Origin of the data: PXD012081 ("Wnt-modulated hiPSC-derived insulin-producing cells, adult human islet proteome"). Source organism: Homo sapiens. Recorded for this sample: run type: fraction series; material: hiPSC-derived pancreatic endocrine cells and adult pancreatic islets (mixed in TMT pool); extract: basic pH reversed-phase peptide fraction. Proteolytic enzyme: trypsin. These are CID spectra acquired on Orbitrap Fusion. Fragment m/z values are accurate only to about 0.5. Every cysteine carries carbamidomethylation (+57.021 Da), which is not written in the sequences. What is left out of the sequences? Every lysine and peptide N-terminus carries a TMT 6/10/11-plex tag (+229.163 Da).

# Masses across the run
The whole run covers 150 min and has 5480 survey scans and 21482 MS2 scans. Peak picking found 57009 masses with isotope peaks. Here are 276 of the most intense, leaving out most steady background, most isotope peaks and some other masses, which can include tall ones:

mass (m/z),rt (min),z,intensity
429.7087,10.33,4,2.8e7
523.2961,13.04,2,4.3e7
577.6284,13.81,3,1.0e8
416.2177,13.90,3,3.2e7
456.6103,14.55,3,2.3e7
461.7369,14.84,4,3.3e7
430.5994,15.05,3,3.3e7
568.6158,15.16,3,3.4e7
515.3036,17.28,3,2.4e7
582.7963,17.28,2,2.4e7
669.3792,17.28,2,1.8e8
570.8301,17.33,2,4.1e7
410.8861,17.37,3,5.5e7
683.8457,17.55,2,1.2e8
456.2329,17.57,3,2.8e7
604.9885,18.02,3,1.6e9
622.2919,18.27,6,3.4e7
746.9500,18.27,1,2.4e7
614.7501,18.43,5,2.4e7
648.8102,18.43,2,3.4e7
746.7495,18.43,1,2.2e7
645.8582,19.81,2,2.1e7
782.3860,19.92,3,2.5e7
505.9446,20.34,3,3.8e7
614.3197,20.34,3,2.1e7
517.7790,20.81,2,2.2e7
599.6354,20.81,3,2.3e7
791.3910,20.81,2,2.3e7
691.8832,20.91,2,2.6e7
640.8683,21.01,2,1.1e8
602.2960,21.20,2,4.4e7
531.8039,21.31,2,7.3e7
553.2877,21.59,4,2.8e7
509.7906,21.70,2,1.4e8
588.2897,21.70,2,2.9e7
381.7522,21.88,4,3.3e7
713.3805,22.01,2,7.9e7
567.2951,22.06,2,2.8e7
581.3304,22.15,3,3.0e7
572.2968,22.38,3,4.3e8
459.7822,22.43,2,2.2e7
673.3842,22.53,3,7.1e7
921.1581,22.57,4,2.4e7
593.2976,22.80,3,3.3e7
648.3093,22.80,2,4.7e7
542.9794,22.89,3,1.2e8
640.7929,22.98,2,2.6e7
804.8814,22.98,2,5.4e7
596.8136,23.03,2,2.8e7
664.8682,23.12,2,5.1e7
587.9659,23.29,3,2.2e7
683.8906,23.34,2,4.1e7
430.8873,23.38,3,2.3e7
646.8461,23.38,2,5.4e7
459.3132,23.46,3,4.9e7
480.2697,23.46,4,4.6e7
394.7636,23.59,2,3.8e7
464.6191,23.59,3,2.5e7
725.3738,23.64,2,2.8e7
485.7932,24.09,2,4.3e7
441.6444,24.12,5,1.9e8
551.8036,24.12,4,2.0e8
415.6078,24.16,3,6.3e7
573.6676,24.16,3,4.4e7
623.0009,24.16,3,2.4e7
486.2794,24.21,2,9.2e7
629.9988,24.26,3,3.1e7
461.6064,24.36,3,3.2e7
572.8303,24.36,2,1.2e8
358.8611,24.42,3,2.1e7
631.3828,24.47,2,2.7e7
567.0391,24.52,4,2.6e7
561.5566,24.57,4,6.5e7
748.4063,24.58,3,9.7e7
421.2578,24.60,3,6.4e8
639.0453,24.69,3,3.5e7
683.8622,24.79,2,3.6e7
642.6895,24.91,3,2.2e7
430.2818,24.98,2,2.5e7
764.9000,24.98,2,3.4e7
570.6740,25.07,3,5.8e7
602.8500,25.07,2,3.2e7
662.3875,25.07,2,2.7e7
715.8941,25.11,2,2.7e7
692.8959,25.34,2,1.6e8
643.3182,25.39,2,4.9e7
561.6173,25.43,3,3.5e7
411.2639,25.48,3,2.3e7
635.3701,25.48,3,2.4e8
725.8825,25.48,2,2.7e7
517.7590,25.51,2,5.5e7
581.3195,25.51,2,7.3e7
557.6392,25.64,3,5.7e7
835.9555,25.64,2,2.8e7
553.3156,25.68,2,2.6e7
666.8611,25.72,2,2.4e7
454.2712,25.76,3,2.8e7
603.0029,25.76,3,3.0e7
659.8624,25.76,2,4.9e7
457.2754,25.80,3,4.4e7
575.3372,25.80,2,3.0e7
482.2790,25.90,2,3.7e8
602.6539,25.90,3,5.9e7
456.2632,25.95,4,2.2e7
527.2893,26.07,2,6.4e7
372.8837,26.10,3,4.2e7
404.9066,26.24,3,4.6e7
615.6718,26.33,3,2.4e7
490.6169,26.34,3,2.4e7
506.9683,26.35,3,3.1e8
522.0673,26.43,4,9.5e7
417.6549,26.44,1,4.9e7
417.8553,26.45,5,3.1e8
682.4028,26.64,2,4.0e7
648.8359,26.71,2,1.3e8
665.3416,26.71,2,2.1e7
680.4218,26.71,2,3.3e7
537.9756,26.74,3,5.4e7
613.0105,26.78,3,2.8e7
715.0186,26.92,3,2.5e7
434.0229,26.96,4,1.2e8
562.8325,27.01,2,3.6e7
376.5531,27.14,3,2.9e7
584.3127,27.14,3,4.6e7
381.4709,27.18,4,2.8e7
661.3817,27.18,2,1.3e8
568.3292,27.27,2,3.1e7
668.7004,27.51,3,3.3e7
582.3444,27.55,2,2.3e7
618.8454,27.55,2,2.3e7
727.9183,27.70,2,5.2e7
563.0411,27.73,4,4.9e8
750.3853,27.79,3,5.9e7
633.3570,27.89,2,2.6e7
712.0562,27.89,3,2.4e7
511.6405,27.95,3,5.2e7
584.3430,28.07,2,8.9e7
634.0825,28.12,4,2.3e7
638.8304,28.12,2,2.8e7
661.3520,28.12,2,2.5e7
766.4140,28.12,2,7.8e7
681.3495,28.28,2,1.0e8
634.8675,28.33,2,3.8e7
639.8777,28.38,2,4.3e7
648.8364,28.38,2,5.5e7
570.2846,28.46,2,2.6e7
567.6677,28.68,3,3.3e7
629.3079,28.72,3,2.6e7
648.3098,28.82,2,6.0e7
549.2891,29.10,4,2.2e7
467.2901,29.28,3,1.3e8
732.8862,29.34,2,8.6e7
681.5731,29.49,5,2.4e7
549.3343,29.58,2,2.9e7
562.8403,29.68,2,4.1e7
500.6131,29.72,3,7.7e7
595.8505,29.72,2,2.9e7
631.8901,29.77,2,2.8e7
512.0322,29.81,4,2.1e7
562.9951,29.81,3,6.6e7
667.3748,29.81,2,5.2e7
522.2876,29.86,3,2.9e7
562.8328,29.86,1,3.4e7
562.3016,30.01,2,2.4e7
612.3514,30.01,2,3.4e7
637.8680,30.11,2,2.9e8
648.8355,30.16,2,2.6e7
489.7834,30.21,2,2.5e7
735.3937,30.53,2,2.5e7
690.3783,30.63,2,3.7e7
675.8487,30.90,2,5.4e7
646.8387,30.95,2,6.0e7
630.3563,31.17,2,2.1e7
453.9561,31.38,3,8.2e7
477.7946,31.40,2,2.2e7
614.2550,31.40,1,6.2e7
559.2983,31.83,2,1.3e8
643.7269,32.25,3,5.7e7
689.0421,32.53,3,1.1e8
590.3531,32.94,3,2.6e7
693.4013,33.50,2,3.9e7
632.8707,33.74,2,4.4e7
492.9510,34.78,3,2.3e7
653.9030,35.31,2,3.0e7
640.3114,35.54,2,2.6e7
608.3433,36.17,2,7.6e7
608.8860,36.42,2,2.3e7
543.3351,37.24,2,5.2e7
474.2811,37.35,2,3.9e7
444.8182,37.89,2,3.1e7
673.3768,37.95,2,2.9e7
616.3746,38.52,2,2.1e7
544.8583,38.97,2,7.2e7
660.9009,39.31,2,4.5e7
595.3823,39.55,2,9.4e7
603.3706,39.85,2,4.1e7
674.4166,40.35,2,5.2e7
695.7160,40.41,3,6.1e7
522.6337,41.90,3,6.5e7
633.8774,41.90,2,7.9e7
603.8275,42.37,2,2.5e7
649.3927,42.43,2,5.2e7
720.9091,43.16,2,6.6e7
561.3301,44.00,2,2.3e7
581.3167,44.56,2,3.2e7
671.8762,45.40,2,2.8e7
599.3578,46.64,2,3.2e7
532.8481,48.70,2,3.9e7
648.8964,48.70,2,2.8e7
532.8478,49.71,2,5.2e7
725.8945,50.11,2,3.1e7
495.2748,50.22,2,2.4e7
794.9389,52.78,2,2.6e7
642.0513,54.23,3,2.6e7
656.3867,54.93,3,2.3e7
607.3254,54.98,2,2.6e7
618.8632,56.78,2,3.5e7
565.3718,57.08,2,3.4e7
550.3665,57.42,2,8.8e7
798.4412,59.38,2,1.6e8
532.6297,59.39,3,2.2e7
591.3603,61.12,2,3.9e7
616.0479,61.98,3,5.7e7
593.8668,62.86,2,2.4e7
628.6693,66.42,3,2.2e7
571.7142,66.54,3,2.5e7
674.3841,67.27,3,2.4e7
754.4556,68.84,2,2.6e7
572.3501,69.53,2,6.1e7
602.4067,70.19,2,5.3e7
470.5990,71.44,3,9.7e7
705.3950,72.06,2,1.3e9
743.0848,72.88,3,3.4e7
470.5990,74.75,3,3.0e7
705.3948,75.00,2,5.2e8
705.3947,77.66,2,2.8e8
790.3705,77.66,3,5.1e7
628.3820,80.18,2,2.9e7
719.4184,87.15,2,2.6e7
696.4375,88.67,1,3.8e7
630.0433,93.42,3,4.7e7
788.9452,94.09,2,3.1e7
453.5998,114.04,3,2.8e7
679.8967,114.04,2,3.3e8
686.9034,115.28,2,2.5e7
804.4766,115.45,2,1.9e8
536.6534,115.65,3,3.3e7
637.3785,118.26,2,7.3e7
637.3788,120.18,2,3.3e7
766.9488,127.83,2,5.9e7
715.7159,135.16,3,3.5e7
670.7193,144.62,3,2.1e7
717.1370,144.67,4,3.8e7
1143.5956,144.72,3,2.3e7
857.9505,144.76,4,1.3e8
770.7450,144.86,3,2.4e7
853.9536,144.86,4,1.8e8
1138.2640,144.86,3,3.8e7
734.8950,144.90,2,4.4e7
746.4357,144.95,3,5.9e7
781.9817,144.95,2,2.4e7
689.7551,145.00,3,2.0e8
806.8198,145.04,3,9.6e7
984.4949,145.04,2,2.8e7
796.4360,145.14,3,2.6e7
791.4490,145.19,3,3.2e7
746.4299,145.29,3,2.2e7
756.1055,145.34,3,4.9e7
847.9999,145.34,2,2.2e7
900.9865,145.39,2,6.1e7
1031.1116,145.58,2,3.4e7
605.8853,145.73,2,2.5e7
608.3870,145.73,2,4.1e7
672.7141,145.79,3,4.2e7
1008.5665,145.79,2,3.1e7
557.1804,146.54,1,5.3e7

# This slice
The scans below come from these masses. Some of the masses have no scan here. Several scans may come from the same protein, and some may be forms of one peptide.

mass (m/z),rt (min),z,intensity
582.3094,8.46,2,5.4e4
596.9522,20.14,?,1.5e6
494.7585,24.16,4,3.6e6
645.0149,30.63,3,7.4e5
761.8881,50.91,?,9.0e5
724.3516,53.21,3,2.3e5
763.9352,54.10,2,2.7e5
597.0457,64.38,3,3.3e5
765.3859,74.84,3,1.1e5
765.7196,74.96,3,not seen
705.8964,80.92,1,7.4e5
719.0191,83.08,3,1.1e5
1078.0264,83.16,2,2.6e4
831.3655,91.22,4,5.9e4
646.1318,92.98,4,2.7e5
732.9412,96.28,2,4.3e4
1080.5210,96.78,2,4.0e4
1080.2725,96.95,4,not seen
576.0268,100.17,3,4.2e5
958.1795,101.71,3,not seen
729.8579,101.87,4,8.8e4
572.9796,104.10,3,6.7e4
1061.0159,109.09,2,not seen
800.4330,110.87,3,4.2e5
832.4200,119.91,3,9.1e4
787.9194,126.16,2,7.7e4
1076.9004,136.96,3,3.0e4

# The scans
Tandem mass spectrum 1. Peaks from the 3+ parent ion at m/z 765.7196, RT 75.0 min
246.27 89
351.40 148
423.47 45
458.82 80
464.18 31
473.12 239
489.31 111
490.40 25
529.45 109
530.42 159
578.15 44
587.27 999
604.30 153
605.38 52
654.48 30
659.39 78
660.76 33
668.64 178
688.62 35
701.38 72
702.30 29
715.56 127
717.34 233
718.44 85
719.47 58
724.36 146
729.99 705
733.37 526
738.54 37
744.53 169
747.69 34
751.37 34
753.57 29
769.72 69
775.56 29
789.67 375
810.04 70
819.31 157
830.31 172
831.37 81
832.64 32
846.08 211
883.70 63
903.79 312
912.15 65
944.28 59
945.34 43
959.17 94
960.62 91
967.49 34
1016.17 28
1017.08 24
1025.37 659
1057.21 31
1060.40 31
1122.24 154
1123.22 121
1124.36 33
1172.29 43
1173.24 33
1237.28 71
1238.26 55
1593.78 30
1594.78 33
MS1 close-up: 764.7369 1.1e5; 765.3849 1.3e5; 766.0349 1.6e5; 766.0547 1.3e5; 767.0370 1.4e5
Interpreted peaks: 246.27 (y2 +AR); 489.31 (y4 +QD); 604.30 (y5 +D); 717.34 (y6 +I); 830.31 (y7 +L); 1593.78 (y14); 701.38 (b4); 351.40 (b4(2+)); 423.47 (b6(2+) +GS); 473.12 (b7(2+) +V); 529.45 (b8(2+) +I); 587.27 (b9(2+) +D); 668.64 (b10(2+) +Y); 789.67 (b12(2+) +EL); 903.79 (b14(2+) +ID); 967.49 (b15(2+) +Q); 1025.37 (b16(2+) +D); 1060.40 (b17(2+) +A); 659.39 (b10-H2O(2+)); 1016.17 (b16-H2O(2+)); 846.08 (b13(2+) or y15-H2O(2+)); 490.40 (y4+i); 605.38 (y5+i); 702.30 (b4+i); 718.44 (y6+i); 831.37 (y7+i); 1594.78 (y14+i)
Peptide call: RAEDGSVIDYELIDQDAR as its M+1 isotope
Conf.: 85%
From: Annexin A2 (ANXA2, P07355)

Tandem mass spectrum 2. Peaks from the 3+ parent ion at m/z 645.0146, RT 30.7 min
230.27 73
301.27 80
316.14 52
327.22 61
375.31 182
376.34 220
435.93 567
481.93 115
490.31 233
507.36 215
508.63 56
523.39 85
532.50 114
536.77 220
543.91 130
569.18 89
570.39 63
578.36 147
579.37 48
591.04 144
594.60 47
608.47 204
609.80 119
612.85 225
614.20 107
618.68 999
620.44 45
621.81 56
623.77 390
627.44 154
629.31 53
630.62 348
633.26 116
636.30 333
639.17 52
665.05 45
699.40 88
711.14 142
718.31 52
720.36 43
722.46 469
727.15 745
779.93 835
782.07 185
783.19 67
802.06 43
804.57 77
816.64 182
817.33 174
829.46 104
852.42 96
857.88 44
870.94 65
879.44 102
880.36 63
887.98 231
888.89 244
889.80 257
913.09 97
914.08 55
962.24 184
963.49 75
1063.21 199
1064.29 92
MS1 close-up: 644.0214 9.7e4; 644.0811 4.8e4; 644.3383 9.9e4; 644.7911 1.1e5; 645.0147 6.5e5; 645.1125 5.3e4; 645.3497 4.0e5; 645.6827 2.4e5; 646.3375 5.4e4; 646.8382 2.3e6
Interpreted peaks: 375.31 (y3 +VTR); 490.31 (y4 +D); 718.31 (y6 +ID); 532.50 (y9(2+) +SEE); 817.33 (y12(2+) +PKD); 301.27 (b1 +A); 435.93 (b4(2+) +PKD); 543.91 (b6(2+) +SE); 608.47 (b7(2+) +E); 665.05 (b8(2+) +I); 722.46 (b9(2+) +D); 779.93 (b10(2+) +D); 523.39 (y9-H2O(2+)); 870.94 (b12-H2O(2+)); 829.46 (b11(2+) or y7-H2O); 639.17 (p-H2O(3+))
Peptide call: APKDSEEIDDVTR
Conf.: 99%
From: RNA-binding motif protein, X-linked 2 (RBMX2, Q9Y388)

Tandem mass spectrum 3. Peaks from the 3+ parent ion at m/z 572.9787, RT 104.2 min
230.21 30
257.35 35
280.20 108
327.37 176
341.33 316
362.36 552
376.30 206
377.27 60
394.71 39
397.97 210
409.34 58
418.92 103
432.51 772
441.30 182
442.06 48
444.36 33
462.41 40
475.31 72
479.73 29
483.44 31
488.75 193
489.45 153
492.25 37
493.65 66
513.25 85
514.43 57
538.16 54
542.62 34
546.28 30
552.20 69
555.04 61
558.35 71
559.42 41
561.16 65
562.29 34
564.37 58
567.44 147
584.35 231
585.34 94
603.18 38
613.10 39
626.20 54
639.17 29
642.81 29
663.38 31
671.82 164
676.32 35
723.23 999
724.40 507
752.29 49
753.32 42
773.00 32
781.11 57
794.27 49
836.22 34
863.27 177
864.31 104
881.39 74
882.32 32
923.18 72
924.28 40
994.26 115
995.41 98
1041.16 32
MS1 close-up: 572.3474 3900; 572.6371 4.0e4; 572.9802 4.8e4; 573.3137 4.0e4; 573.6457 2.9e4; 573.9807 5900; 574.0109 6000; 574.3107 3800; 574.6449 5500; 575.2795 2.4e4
Interpreted peaks: 626.20 (y5); 723.23 (y6 +P); 362.36 (y6(2+)); 836.22 (y7 +L); 418.92 (y7(2+)); 923.18 (y8 +S); 567.44 (y10(2+) +PL); 397.97 (b2 +AP); 584.35 (b3 +W); 341.33 (b4(2+) +P); 794.27 (b5 +L); 881.39 (b6 +S); 441.30 (b6(2+)); 994.26 (b7 +L); 546.28 (b8(2+) +P); 863.27 (b6-H2O); 432.51 (b6-H2O(2+)); 488.75 (b7-H2O(2+)); 585.34 (b3+i); 724.40 (y6+i); 864.31 (b6-H2O+i); 882.32 (b6+i); 924.28 (y8+i)
Peptide call: APWPLSLPGCPHR
Conf.: 99%
From: Lysosomal acid phosphatase (ACP2, P11117)

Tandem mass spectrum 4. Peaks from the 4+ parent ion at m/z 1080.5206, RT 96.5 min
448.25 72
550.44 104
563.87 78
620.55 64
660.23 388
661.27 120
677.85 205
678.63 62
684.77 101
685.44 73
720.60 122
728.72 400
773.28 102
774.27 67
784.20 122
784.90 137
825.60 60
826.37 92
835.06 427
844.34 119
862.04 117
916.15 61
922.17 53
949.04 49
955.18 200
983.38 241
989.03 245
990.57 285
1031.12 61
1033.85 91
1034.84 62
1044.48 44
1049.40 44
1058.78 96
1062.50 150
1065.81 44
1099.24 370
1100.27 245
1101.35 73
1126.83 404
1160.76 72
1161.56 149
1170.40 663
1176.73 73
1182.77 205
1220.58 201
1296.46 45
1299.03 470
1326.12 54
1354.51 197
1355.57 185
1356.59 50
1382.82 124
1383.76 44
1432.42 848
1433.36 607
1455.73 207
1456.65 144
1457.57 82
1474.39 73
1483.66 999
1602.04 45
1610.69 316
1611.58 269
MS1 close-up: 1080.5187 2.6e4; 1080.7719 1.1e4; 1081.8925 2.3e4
Interpreted peaks: 448.25 (y4); 660.23 (y6 +PD); 773.28 (y7 +L); 844.34 (y8 +A); 1099.24 (y11 +PSA); 550.44 (y11(2+)); 1170.40 (y12 +A); 1354.51 (y14 +PS); 677.85 (y14(2+)); 1455.73 (y15 +T); 728.72 (y15(2+)); 862.04 (y18(2+) +PAV); 990.57 (y20(2+) +PC); 1033.85 (y21(2+) +S); 563.87 (b8(2+)); 684.77 (b10(2+) +LE); 720.60 (b11(2+) +A); 784.20 (b12(2+) +Q); 835.06 (b13(2+) +T); 983.38 (b16(2+) +PEA); 1126.83 (b19(2+) +SQA); 1299.03 (b22(2+) +SPC); 1382.82 (b24(2+) +PA); 1432.42 (b25(2+) +V); 1610.69 (b29(2+)); 826.37 (y8-H2O); 1100.27 (y11+i); 1355.57 (y14+i); 1456.65 (y15+i)
Peptide call: SSPCHSQLLEAQTPEASQASPCPAVTPSAPSAALPDEGSR as its M+1 isotope
Conf.: 90%
Other candidates: SSPCHSQLLEAQTPEASQ(+0.98)ASPCPAVTPSAPSAALPDEGSR (5%)
From: 182 kDa tankyrase-1-binding protein (TNKS1BP1, Q9C0C2)

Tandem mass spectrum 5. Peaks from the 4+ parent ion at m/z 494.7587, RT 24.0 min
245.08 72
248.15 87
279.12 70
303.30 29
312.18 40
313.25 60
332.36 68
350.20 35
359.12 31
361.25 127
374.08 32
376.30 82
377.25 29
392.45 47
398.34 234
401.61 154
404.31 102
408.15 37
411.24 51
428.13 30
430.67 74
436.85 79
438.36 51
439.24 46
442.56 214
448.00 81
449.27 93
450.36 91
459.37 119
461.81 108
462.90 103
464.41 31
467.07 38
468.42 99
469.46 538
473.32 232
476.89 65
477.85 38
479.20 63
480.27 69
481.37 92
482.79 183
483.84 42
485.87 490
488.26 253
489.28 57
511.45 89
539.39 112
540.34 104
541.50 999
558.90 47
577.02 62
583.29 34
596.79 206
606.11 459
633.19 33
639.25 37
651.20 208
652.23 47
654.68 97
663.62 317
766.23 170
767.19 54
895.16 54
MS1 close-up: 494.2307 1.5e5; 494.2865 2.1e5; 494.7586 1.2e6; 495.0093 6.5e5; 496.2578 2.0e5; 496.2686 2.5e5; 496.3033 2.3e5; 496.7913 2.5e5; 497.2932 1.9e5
Interpreted peaks: 376.30 (y1 +K); 473.32 (y2 +P); 374.08 (b2 +SG); 488.26 (b3 +N); 436.85 (b8(2+)); 377.25 (y1+i); 489.28 (b3+i)
Peptide call: SGNGNAAATAEENSPK
Conf.: 90%
From: Porphobilinogen deaminase (HMBS, P08397)

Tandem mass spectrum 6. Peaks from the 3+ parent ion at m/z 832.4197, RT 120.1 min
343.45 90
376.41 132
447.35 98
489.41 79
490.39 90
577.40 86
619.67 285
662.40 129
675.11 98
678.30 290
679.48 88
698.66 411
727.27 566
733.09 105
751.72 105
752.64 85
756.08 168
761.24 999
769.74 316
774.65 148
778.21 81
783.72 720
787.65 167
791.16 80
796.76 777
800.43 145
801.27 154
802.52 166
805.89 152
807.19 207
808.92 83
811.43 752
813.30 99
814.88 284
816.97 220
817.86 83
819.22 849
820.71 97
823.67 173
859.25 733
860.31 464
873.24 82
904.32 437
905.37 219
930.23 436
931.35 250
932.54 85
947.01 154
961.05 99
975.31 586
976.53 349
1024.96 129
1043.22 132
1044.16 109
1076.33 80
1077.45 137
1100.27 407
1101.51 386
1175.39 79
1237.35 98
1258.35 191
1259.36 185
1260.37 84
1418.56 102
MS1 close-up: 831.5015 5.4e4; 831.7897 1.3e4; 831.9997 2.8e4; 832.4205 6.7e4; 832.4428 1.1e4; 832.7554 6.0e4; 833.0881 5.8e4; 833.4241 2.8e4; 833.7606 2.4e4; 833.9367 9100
Interpreted peaks: 859.25 (y7); 930.23 (y8 +A); 1043.22 (y9 +L); 1100.27 (y10 +G); 1237.35 (y11 +H); 619.67 (y11(2+)); 761.24 (y14(2+) +PGE); 796.76 (y15(2+) +A); 678.30 (b4); 904.32 (b6 +PE); 975.31 (b7 +A); 1258.35 (b10 +PGE); 698.66 (b11(2+) +H); 727.27 (b12(2+) +G); 783.72 (b13(2+) +L); 819.22 (b14(2+) +A); 1024.96 (b17(2+) +PWE); 751.72 (y14-H2O(2+)); 679.48 (b4+i); 860.31 (y7+i); 905.37 (b6+i); 931.35 (y8+i); 1044.16 (y9+i); 1259.36 (b10+i)
Peptide call: IFSTPEAPGEHGLAPWEQGSR
Conf.: 99%
From: Rho GTPase-activating protein 8 (ARHGAP8, P85298)

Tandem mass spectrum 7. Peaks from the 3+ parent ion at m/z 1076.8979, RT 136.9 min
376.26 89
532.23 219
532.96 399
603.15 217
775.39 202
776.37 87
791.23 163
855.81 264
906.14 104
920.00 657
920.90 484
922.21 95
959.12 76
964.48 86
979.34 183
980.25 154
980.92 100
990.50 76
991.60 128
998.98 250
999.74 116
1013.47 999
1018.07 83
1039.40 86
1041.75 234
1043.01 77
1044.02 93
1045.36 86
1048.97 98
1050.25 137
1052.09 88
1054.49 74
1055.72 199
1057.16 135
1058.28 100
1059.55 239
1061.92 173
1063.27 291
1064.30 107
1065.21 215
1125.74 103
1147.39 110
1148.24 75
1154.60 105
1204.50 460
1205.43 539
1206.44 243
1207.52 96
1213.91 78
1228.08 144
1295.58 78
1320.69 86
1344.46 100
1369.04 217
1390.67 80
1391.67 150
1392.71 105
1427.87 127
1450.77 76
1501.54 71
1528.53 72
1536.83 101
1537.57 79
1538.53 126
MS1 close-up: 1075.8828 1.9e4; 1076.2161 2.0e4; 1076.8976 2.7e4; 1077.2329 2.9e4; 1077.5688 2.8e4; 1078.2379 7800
Interpreted peaks: 376.26 (y1 +K); 775.39 (y5); 922.21 (y6 +F); 979.34 (y7 +G); 1204.50 (y9 +PQ); 1390.67 (y10 +W); 1063.27 (b5); 532.23 (b5(2+)); 855.81 (b10(2+)); 920.00 (b11(2+) +E); 1013.47 (b12(2+) +W); 1061.92 (b13(2+) +P); 1125.74 (b14(2+) +Q); 1501.54 (y11-H2O); 1045.36 (b5-H2O); 1295.58 (a7); 776.37 (y5+i); 1064.30 (b5+i)
Peptide call: TYPKDPYQEEEWPQGFGQLTK
Conf.: 99%
From: Lysosomal acid phosphatase (ACP2, P11117)

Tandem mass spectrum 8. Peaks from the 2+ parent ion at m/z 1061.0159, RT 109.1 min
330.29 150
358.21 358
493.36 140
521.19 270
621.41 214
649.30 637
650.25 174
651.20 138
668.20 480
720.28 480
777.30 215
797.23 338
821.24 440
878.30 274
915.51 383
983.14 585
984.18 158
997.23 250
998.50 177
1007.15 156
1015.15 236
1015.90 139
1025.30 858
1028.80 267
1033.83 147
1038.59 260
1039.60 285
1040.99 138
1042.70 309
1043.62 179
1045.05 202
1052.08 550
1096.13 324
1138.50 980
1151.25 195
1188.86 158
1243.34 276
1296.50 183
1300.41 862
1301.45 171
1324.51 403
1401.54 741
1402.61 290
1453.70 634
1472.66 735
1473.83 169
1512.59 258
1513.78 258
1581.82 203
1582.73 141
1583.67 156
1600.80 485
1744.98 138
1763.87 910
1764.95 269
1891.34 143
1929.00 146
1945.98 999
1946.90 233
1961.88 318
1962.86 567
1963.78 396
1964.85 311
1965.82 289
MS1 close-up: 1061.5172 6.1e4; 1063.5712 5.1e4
Interpreted peaks: 668.20 (y5); 797.23 (y6 +E); 983.14 (y7 +W); 1096.13 (y8 +L); 1243.34 (y9 +F); 1300.41 (y10 +G); 1401.54 (y11 +T); 1472.66 (y12 +A); 1600.80 (y13 +Q); 1763.87 (y14 +Y); 358.21 (b1 +Q); 521.19 (b2 +Y); 649.30 (b3 +Q); 720.28 (b4 +A); 821.24 (b5 +T); 878.30 (b6 +G); 1025.30 (b7 +F); 1138.50 (b8 +L); 1324.51 (b9 +W); 1453.70 (b10 +E); 1581.82 (b11 +Q); 1744.98 (b12 +Y); 1583.67 (y13-NH3); 330.29 (a1); 493.36 (a2); 621.41 (a3); 1296.50 (a9); 1052.08 (p-H2O(2+)); 650.25 (b3+i); 984.18 (y7+i); 1301.45 (y10+i); 1402.61 (y11+i); 1473.83 (y12+i); 1582.73 (b11+i); 1764.95 (y14+i)
Peptide call: QYQATGFLWEQYSDR
Conf.: 99%
From: Mannosyl-oligosaccharide glucosidase (MOGS, Q13724)

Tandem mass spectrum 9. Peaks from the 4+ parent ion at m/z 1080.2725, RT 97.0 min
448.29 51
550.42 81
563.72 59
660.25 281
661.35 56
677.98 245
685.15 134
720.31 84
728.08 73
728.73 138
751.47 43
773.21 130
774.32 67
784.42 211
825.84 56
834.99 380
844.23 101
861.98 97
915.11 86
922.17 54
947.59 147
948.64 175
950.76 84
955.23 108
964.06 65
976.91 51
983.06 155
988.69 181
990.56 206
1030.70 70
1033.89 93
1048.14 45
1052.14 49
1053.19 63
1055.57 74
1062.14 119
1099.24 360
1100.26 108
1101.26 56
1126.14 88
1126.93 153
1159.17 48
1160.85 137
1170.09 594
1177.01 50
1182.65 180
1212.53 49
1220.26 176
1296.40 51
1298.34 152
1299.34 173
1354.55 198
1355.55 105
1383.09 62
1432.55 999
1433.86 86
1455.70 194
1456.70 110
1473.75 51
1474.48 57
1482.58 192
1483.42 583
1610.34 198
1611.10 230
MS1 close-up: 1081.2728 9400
Interpreted peaks: 448.29 (y4); 660.25 (y6 +PD); 773.21 (y7 +L); 844.23 (y8 +A); 1099.24 (y11 +PSA); 550.42 (y11(2+)); 1354.55 (y14 +PSA); 677.98 (y14(2+)); 1455.70 (y15 +T); 861.98 (y18(2+) +PAV); 990.56 (y20(2+) +PC); 1033.89 (y21(2+) +S); 1177.01 (y24(2+) +SQA); 1212.53 (y25(2+) +A); 563.72 (b8(2+)); 685.15 (b10(2+) +LE); 720.31 (b11(2+) +A); 784.42 (b12(2+) +Q); 834.99 (b13(2+) +T); 1170.09 (b20(2+)); 1298.34 (b22(2+) +PC); 1383.09 (b24(2+) +PA); 1432.55 (b25(2+) +V); 1482.58 (b26(2+) +T); 1610.34 (b29(2+) +PSA); 1473.75 (b26-H2O(2+)); 774.32 (y7+i); 1100.26 (y11+i); 1355.55 (y14+i); 1456.70 (y15+i)
Peptide call: SSPCHSQLLEAQTPEASQASPCPAVTPSAPSAALPDEGSR
Conf.: 99%
From: 182 kDa tankyrase-1-binding protein (TNKS1BP1, Q9C0C2)

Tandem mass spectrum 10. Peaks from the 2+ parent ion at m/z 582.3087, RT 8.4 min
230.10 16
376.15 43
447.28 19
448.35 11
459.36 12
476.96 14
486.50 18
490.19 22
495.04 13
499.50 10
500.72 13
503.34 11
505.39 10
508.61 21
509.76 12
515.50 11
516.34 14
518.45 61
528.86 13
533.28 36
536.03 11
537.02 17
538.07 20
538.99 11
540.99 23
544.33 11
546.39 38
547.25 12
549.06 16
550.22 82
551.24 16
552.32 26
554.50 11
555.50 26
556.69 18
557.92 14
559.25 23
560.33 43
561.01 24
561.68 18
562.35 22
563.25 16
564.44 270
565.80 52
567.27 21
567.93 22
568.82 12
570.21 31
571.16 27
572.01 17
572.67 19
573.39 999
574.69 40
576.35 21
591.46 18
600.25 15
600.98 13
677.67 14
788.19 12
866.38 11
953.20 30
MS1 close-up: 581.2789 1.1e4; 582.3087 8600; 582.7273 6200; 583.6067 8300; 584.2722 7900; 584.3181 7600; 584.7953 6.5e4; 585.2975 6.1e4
Interpreted peaks: 555.50 (b3-H2O)
Peptide call: ELTESEAR
Conf.: 40%
From: Isoform A2 of Microphthalmia-associated transcription factor (MITF, O75030-2), if the peptide is right

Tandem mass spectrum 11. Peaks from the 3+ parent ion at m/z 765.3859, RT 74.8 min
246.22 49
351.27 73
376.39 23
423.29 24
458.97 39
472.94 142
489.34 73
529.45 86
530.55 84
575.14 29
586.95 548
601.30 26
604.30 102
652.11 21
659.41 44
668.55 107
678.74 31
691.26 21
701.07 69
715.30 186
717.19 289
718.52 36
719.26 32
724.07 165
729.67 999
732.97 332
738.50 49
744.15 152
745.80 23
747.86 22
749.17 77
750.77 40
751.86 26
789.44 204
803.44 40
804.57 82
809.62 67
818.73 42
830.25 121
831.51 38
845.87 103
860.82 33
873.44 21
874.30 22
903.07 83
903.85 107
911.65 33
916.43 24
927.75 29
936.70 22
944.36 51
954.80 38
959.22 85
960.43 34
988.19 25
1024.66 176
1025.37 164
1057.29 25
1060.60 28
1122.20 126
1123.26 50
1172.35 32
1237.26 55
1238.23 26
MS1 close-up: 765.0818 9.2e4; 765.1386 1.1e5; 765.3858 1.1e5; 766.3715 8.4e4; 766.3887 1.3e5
Interpreted peaks: 604.30 (y5); 717.19 (y6 +I); 830.25 (y7 +L); 959.22 (y8 +E); 1122.20 (y9 +Y); 954.80 (y17(2+)); 944.36 (b7); 472.94 (b7(2+)); 529.45 (b8(2+) +I); 1172.35 (b9 +D); 586.95 (b9(2+)); 668.55 (b10(2+) +Y); 732.97 (b11(2+) +E); 789.44 (b12(2+) +L); 903.85 (b14(2+) +ID); 1024.66 (b16(2+) +QD); 1060.60 (b17(2+) +A); 724.07 (b11-H2O(2+) or b11-NH3(2+)); 845.87 (b13(2+) or y15-H2O(2+)); 1123.26 (y9+i)
Peptide call: RAEDGSVIDYELIDQDAR
Conf.: 99%
From: Annexin A2 (ANXA2, P07355)

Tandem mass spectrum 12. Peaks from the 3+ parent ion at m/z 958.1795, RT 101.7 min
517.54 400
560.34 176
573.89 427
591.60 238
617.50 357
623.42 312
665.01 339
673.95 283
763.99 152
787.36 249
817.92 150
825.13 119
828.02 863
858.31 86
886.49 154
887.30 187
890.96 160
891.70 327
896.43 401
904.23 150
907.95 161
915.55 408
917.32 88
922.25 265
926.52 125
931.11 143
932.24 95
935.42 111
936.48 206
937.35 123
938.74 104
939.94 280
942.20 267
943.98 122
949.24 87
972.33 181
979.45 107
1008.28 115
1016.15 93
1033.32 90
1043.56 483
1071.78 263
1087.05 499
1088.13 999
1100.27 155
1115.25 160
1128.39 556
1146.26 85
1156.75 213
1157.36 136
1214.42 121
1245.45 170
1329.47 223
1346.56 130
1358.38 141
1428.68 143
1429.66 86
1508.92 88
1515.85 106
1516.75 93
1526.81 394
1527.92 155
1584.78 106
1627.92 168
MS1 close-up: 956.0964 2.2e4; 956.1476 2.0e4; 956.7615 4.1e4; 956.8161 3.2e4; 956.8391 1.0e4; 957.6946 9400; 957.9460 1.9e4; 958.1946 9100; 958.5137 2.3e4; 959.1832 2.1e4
Interpreted peaks: 560.34 (y3 +PSK); 617.50 (y4 +G); 787.36 (y6 +GL); 915.55 (y8 +GA); 1043.56 (y10 +AG); 1526.81 (y15); 763.99 (y15(2+)); 1627.92 (y16 +T); 896.43 (b6); 517.54 (b7(2+) +H); 573.89 (b8(2+) +L); 623.42 (b9(2+) +V); 673.95 (b10(2+) +T); 887.30 (b14(2+)); 979.45 (b17(2+) +GAG); 1008.28 (b18(2+) +G); 1128.39 (b21(2+) +AGL); 1157.36 (b22(2+) +G); 942.20 (b16-H2O(2+)); 1527.92 (y15+i)
Peptide call: YTPAYAHLVTPAEEGAGGAGLGPSK
Conf.: 99%
From: Peroxisomal targeting signal 1 receptor (PEX5, P50542)

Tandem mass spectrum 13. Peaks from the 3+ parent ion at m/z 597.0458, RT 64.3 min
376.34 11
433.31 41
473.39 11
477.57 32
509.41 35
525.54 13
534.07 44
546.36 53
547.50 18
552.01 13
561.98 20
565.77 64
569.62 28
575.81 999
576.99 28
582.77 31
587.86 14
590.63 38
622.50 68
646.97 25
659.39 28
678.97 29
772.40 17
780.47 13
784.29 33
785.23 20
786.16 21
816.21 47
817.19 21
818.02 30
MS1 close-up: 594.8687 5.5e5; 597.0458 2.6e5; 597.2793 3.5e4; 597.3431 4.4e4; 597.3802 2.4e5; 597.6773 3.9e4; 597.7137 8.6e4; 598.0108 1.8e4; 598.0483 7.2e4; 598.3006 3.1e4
Interpreted peaks: 433.31 (y2 +GK); 546.36 (y3 +I); 659.39 (y4 +I); 509.41 (b5(2+)); 565.77 (b6(2+) +L); 622.50 (b7(2+) +I); 678.97 (b8(2+) +I); 547.50 (y3+i)
Peptide call: GKPM(+15.99)ELIIGK
Conf.: 99%
From: AH receptor-interacting protein (AIP, O00170)

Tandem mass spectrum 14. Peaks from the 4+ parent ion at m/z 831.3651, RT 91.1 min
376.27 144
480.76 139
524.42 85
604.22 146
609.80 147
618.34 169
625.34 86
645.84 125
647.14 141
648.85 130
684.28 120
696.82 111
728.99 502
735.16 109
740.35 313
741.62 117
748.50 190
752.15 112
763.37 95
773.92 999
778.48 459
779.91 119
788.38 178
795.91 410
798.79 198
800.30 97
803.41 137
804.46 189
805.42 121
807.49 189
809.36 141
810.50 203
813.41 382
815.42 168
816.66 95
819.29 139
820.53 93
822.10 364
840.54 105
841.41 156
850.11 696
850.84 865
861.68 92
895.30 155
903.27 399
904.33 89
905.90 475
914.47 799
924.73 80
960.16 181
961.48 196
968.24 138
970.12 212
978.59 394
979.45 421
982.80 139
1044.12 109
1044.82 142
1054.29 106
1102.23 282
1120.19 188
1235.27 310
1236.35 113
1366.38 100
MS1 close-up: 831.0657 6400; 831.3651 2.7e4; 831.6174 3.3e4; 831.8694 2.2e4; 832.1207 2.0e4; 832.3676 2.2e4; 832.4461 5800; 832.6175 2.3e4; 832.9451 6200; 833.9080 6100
Interpreted peaks: 895.30 (y8); 648.85 (y11(2+) +TYH); 778.48 (y13(2+) +VC); 822.10 (y14(2+) +S); 850.84 (y15(2+) +G); 914.47 (y16(2+) +Q); 978.59 (y17(2+) +E); 1044.82 (y18(2+) +M); 735.16 (y19(3+) +D); 788.38 (y20(3+) +C); 807.49 (y21(3+) +G); 861.68 (y22(3+) +Y); 982.80 (y25(3+) +FTD); 625.34 (b3 +FFT); 740.35 (b4 +D); 903.27 (b5 +Y); 960.16 (b6 +G); 1120.19 (b7 +C); 1235.27 (b8 +D); 1366.38 (b9 +M); 924.73 (b14-H2O(2+)); 728.99 (y12(2+) or y19-H2O(3+)); 1102.23 (b7-H2O or y19(2+)); 904.33 (b5+i); 1236.35 (b8+i)
Peptide call: FFTDYGCDMEQGSVCTYHPGAVHCVR
Conf.: 99%
From: Sushi domain-containing protein 2 (SUSD2, Q9UGT4)

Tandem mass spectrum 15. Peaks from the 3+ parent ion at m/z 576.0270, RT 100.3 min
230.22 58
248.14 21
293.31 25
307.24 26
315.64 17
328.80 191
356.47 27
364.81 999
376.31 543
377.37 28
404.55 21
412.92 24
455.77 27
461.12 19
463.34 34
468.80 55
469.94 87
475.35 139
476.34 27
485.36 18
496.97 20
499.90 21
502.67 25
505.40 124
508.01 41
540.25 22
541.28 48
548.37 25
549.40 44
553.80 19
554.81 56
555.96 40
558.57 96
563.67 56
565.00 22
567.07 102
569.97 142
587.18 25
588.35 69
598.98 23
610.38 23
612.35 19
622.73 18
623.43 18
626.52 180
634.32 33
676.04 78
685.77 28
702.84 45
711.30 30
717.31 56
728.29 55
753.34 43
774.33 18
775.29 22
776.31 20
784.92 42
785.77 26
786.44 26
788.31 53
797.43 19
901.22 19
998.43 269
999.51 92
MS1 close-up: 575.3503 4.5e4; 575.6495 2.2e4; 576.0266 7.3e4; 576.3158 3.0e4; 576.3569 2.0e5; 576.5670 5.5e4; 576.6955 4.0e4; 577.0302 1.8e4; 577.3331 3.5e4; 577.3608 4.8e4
Interpreted peaks: 376.31 (y1 +K); 475.35 (y2 +V); 588.35 (y3 +L); 717.31 (y4 +E); 788.31 (y5 +A); 998.43 (y7 +PL); 499.90 (y7(2+)); 728.29 (b4); 364.81 (b4(2+)); 469.94 (b6(2+) +PL); 505.40 (b7(2+) +A); 626.52 (b9(2+) +EL); 711.30 (b4-NH3); 377.37 (y1+i); 476.34 (y2+i); 999.51 (y7+i)
Peptide call: RVQDPLAELVK
Conf.: 99%
From: S1 RNA-binding domain-containing protein 1 (SRBD1, Q8N5C6)

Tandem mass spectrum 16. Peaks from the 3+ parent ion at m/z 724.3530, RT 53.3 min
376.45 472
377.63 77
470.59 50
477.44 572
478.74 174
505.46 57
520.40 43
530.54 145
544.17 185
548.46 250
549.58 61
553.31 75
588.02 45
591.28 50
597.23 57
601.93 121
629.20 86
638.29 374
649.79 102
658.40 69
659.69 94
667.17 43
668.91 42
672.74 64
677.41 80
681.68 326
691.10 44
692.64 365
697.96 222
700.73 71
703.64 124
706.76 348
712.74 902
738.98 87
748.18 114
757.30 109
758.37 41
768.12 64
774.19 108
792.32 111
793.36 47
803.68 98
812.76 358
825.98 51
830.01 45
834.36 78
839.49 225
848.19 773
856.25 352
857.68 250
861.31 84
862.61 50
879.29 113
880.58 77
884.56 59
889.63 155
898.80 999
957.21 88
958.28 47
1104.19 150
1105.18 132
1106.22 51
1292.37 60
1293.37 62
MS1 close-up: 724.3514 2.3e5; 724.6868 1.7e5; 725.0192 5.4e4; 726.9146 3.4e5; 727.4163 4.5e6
Interpreted peaks: 376.45 (y1 +K); 477.44 (y2 +T); 548.46 (y3 +A); 677.41 (y4 +E); 792.32 (y5 +D); 879.29 (y6 +S); 658.40 (y10(2+)); 553.31 (b2 +CY); 757.30 (b4 +GF); 856.25 (b5 +V); 957.21 (b6 +T); 1292.37 (b9 +M(+15.99)ST); 748.18 (b11(2+) +SD); 812.76 (b12(2+) +E); 848.19 (b13(2+) +A); 898.80 (b14(2+) +T); 861.31 (y6-H2O); 738.98 (b11-H2O(2+)); 889.63 (b14-H2O(2+)); 377.63 (y1+i); 549.58 (y3+i); 758.37 (b4+i); 793.36 (y5+i); 958.28 (b6+i)
Peptide call: CYGFVTM(+15.99)STSDEATK
Conf.: 99%
From: Scaffold attachment factor B2 (SAFB2, Q14151)

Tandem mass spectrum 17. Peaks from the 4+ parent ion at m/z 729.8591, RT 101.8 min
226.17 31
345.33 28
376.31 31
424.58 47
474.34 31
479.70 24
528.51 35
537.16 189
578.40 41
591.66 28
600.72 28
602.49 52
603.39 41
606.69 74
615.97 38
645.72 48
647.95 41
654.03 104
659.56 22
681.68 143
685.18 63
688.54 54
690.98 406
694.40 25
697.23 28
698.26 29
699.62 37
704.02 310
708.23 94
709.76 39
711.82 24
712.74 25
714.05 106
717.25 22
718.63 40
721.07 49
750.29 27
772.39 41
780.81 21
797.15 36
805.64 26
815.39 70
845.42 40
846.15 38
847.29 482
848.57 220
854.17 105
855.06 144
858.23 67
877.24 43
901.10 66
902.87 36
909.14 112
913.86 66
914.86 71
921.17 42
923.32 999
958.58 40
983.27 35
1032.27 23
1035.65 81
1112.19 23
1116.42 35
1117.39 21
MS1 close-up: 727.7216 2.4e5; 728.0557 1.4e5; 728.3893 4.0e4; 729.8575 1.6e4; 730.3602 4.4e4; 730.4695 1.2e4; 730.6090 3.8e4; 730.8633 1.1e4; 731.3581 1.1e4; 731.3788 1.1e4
Interpreted peaks: 345.33 (y3 +GLR); 474.34 (y4 +E); 750.29 (y6 +FE); 847.29 (y7 +P); 537.16 (y9(2+) +PQ); 578.40 (b3 +GYQ); 923.32 (b13(2+)); 1035.65 (b15(2+) +PQ); 690.98 (b15(3+)); 654.03 (y11-H2O(2+)); 708.23 (b4-NH3); 854.17 (b12(2+) or b5); 909.14 (b21-H2O(3+) or b21-NH3(3+))
Peptide call: GYQFEEENPLRDHPQPFEEGLR
Conf.: 99%
From: Peroxisomal targeting signal 1 receptor (PEX5, P50542)

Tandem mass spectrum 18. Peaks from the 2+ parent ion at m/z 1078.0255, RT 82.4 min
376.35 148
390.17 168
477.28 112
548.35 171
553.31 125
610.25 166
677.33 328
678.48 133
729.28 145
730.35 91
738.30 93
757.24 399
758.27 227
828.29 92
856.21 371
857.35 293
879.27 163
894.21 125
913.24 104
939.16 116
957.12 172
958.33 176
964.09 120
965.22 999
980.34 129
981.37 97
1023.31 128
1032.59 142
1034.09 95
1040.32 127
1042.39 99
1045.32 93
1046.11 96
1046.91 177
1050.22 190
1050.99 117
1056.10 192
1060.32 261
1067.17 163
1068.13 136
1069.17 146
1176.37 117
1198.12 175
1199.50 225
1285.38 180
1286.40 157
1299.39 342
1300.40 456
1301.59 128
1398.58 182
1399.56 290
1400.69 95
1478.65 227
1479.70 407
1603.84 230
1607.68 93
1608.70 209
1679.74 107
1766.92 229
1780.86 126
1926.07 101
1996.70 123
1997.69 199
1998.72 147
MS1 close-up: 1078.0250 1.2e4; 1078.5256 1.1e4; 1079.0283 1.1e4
Relative to scan 16, this peptide measures about 16.00 Da lighter. Shared peaks include scan 16's b4, b5, b6, y1, y2, y3, y4 and y6.
Interpreted peaks: 376.35 (y1 +K); 477.28 (y2 +T); 548.35 (y3 +A); 677.33 (y4 +E); 879.27 (y6 +SD); 980.34 (y7 +T); 1067.17 (y8 +S); 1299.39 (y10 +TM); 1398.58 (y11 +V); 390.17 (b1 +C); 553.31 (b2 +Y); 610.25 (b3 +G); 757.24 (b4 +F); 856.21 (b5 +V); 957.12 (b6 +T); 1478.65 (b11); 1607.68 (b12 +E); 939.16 (b6-H2O); 729.28 (a4); 828.29 (a5); 1060.32 (a7); 1069.17 (p-H2O(2+)); 678.48 (y4+i); 758.27 (b4+i); 981.37 (y7+i); 1068.13 (y8+i)
Peptide call: CYGFVTMSTSDEATK
Conf.: 99%
From: Scaffold attachment factor B2 (SAFB2, Q14151)

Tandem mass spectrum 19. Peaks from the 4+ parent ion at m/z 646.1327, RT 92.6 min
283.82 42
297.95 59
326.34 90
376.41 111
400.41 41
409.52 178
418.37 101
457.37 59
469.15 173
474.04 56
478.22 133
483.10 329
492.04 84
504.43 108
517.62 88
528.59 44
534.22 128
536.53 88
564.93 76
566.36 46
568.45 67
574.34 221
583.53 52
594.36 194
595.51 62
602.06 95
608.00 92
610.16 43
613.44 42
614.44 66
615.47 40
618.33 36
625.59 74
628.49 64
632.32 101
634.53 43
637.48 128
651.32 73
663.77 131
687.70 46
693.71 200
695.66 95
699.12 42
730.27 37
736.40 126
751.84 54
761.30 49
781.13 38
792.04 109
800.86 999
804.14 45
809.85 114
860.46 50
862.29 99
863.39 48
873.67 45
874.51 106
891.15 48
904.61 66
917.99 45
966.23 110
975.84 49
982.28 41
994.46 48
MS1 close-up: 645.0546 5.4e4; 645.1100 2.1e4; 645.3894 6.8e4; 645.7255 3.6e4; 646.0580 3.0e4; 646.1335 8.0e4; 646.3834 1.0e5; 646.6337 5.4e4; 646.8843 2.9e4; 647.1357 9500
Interpreted peaks: 376.41 (y1 +K); 504.43 (y2 +Q); 632.32 (y3 +Q); 761.30 (y4 +E); 862.29 (y5 +T); 695.66 (y8(2+) +KGI); 800.86 (y10(2+) +PL); 534.22 (y10(3+)); 874.51 (y11(2+) +F); 966.23 (y13(2+) +PS); 663.77 (y14(3+) +G); 400.41 (b2 +LG); 457.37 (b3 +G); 594.36 (b4 +H); 651.32 (b5 +G); 326.34 (b5(2+)); 418.37 (b7(2+) +PS); 492.04 (b8(2+) +F); 517.62 (b11(3+) +PLK); 804.14 (b12(2+) +G); 536.53 (b12(3+)); 574.34 (b13(3+) +I); 608.00 (b14(3+) +T); 693.71 (b16(3+) +EQ); 736.40 (b17(3+) +Q); 483.10 (b8-H2O(2+)); 595.51 (b4+i); 863.39 (y5+i)
Peptide call: LGGHGPSFPLKGITEQQK
Conf.: 99%
From: X-ray repair cross-complementing protein 5 (XRCC5, P13010)

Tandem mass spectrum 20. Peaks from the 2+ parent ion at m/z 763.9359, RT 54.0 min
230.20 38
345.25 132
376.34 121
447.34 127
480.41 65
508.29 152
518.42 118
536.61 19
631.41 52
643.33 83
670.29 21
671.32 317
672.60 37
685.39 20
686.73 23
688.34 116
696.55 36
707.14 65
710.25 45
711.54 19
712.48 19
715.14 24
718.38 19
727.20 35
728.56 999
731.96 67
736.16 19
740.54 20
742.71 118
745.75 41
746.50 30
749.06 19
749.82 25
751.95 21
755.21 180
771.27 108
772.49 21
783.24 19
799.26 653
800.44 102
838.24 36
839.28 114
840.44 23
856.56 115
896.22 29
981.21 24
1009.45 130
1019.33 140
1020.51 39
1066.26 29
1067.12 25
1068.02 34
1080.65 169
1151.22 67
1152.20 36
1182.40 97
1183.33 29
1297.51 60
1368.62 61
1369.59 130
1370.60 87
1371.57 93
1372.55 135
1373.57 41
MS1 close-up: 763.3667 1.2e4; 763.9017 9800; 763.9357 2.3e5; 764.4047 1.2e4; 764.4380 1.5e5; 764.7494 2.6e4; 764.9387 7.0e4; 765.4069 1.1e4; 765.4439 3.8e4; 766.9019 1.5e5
Interpreted peaks: 376.34 (y1 +K); 447.34 (y2 +A); 518.42 (y3 +A); 631.41 (y4 +L); 728.56 (y5 +P); 856.56 (y6 +Q); 1182.40 (y8 +YY); 345.25 (b1 +D); 508.29 (b2 +Y); 671.32 (b3 +Y); 799.26 (b4 +Q); 1009.45 (b6 +PL); 1080.65 (b7 +A); 480.41 (a2); 643.33 (a3); 755.21 (p-H2O(2+)); 800.44 (b4+i); 1183.33 (y8+i)
Peptide call: DYYQPLAAK
Conf.: 99%
From: GEM-interacting protein (GMIP, Q9P107)

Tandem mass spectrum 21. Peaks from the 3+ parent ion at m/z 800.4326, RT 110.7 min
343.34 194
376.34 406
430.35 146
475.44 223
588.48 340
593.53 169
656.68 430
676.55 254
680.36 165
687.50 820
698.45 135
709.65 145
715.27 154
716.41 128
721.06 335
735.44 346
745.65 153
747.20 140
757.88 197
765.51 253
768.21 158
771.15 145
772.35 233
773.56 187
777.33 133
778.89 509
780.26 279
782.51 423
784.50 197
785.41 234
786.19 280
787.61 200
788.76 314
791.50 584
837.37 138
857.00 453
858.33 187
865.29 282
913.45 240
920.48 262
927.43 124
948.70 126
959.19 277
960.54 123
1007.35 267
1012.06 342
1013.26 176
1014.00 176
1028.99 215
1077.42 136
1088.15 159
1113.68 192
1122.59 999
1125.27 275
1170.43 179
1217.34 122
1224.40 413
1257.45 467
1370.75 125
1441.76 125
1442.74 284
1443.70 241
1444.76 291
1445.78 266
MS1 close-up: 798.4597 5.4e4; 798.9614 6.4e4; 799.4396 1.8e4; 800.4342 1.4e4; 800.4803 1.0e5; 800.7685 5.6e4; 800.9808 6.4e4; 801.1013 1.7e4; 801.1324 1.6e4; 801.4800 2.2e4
Interpreted peaks: 687.50 (y6); 858.33 (y8 +GN); 1028.99 (y18(2+)); 343.34 (b1 +L); 698.45 (b4 +QNI); 656.68 (b9(2+)); 721.06 (b10(2+) +E); 857.00 (b13(2+) +TGN); 913.45 (b14(2+) +L); 1014.00 (b16(2+) +AE); 1077.42 (b17(2+) +Q)
Peptide call: LQNIRNTIEETGNLAEQAR
Conf.: 99%
From: Laminin subunit gamma-1 (LAMC1, P11047)

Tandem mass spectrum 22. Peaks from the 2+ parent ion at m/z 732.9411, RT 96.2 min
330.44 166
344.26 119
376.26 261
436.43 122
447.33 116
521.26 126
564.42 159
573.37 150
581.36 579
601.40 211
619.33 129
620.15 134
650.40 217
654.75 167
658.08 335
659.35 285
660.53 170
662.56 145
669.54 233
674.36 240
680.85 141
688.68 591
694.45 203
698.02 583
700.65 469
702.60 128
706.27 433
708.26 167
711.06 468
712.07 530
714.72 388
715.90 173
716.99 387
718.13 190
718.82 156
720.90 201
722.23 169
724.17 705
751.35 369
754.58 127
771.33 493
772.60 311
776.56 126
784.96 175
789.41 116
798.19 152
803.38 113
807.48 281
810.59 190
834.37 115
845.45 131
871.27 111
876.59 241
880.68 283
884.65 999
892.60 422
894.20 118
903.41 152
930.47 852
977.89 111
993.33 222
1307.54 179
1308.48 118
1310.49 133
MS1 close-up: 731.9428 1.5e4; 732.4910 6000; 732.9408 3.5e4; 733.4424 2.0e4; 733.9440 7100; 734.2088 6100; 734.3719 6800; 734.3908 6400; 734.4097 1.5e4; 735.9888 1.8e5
Interpreted peaks: 581.36 (y5); 694.45 (y6 +I); 807.48 (y7 +L); 993.33 (y9 +GE); 344.26 (b1 +N); 658.08 (b4 +QGE); 771.33 (b5 +L); 884.65 (b6 +I); 724.17 (p-H2O(2+))
Peptide call: NQGELIPPVLR
Conf.: 99%
From: Rho GTPase-activating protein 8 (ARHGAP8, P85298)

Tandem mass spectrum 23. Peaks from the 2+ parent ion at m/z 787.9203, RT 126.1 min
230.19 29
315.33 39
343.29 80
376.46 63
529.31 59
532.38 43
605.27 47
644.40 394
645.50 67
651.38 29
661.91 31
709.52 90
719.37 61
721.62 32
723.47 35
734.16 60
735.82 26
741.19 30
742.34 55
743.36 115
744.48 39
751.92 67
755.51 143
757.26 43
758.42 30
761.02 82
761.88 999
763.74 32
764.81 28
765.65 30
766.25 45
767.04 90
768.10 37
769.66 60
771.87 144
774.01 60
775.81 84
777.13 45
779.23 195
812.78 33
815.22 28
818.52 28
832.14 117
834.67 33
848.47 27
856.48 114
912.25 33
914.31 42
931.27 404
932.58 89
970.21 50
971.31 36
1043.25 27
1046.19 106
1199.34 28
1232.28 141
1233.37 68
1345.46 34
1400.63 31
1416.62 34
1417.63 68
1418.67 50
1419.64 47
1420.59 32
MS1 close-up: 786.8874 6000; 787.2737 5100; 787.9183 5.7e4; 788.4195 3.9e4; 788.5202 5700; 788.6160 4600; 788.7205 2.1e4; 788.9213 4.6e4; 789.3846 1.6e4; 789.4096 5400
Interpreted peaks: 605.27 (y5); 719.37 (y6 +N); 832.14 (y7 +L); 931.27 (y8 +V); 1046.19 (y9 +D); 1232.28 (y10 +W); 343.29 (b1 +L); 529.31 (b2 +W); 644.40 (b3 +D); 743.36 (b4 +V); 856.48 (b5 +L); 1400.63 (b10); 914.31 (y8-NH3); 315.33 (a1); 645.50 (b3+i); 744.48 (b4+i); 1233.37 (y10+i)
Peptide call: LWDVLNGNCVR
Conf.: 99%
From: Transcription initiation factor TFIID subunit 5 (TAF5, Q15542)

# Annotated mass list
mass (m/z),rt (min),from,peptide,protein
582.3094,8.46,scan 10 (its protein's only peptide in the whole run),ELTESEAR (only a guess),"MITF, if the peptide is right (rests on one peptide)"
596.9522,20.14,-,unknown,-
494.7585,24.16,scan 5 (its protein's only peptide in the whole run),SGNGNAAATAEENSPK,HMBS (rests on one peptide)
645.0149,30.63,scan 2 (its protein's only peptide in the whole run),APKDSEEIDDVTR,RBMX2 (rests on one peptide)
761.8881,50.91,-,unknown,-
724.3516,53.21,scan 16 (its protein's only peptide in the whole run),CYGFVTM(+15.99)STSDEATK,SAFB2 (rests on one peptide)
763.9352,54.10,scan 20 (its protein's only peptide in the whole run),DYYQPLAAK,GMIP (rests on one peptide)
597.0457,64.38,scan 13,GKPM(+15.99)ELIIGK,AIP
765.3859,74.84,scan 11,RAEDGSVIDYELIDQDAR,ANXA2
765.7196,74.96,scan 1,RAEDGSVIDYELIDQDAR as its M+1 isotope,ANXA2
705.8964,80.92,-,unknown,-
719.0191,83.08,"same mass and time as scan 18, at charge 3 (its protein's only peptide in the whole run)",CYGFVTMSTSDEATK,SAFB2 (rests on one peptide)
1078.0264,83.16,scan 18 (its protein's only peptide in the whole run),CYGFVTMSTSDEATK,SAFB2 (rests on one peptide)
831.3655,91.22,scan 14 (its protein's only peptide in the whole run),FFTDYGCDMEQGSVCTYHPGAVHCVR,SUSD2 (rests on one peptide)
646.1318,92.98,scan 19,LGGHGPSFPLKGITEQQK,XRCC5
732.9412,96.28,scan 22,NQGELIPPVLR,ARHGAP8
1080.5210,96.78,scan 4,SSPCHSQLLEAQTPEASQASPCPAVTPSAPSAALPDEGSR as its M+1 isotope,TNKS1BP1
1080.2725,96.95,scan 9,SSPCHSQLLEAQTPEASQASPCPAVTPSAPSAALPDEGSR,TNKS1BP1
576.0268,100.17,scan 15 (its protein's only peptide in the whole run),RVQDPLAELVK,SRBD1 (rests on one peptide)
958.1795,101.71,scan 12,YTPAYAHLVTPAEEGAGGAGLGPSK,PEX5
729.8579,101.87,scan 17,GYQFEEENPLRDHPQPFEEGLR,PEX5
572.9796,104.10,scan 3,APWPLSLPGCPHR,ACP2
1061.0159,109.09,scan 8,QYQATGFLWEQYSDR,MOGS
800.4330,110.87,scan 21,LQNIRNTIEETGNLAEQAR,LAMC1
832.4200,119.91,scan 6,IFSTPEAPGEHGLAPWEQGSR,ARHGAP8
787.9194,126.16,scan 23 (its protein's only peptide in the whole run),LWDVLNGNCVR,TAF5 (rests on one peptide)
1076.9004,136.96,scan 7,TYPKDPYQEEEWPQGFGQLTK,ACP2

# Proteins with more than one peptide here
- Scans 3 and 7: 2 peptides of Lysosomal acid phosphatase (ACP2, P11117). These scans cover residues 50-70 and 336-348 of its 423 residues.
- Scans 6 and 22: 2 peptides of Rho GTPase-activating protein 8 (ARHGAP8, P85298). These scans cover residues 235-245 and 411-431 of its 464 residues.
- Scans 12 and 17: 2 peptides of Peroxisomal targeting signal 1 receptor (PEX5, P50542). These scans cover residues 323-344 and 432-456 of its 639 residues.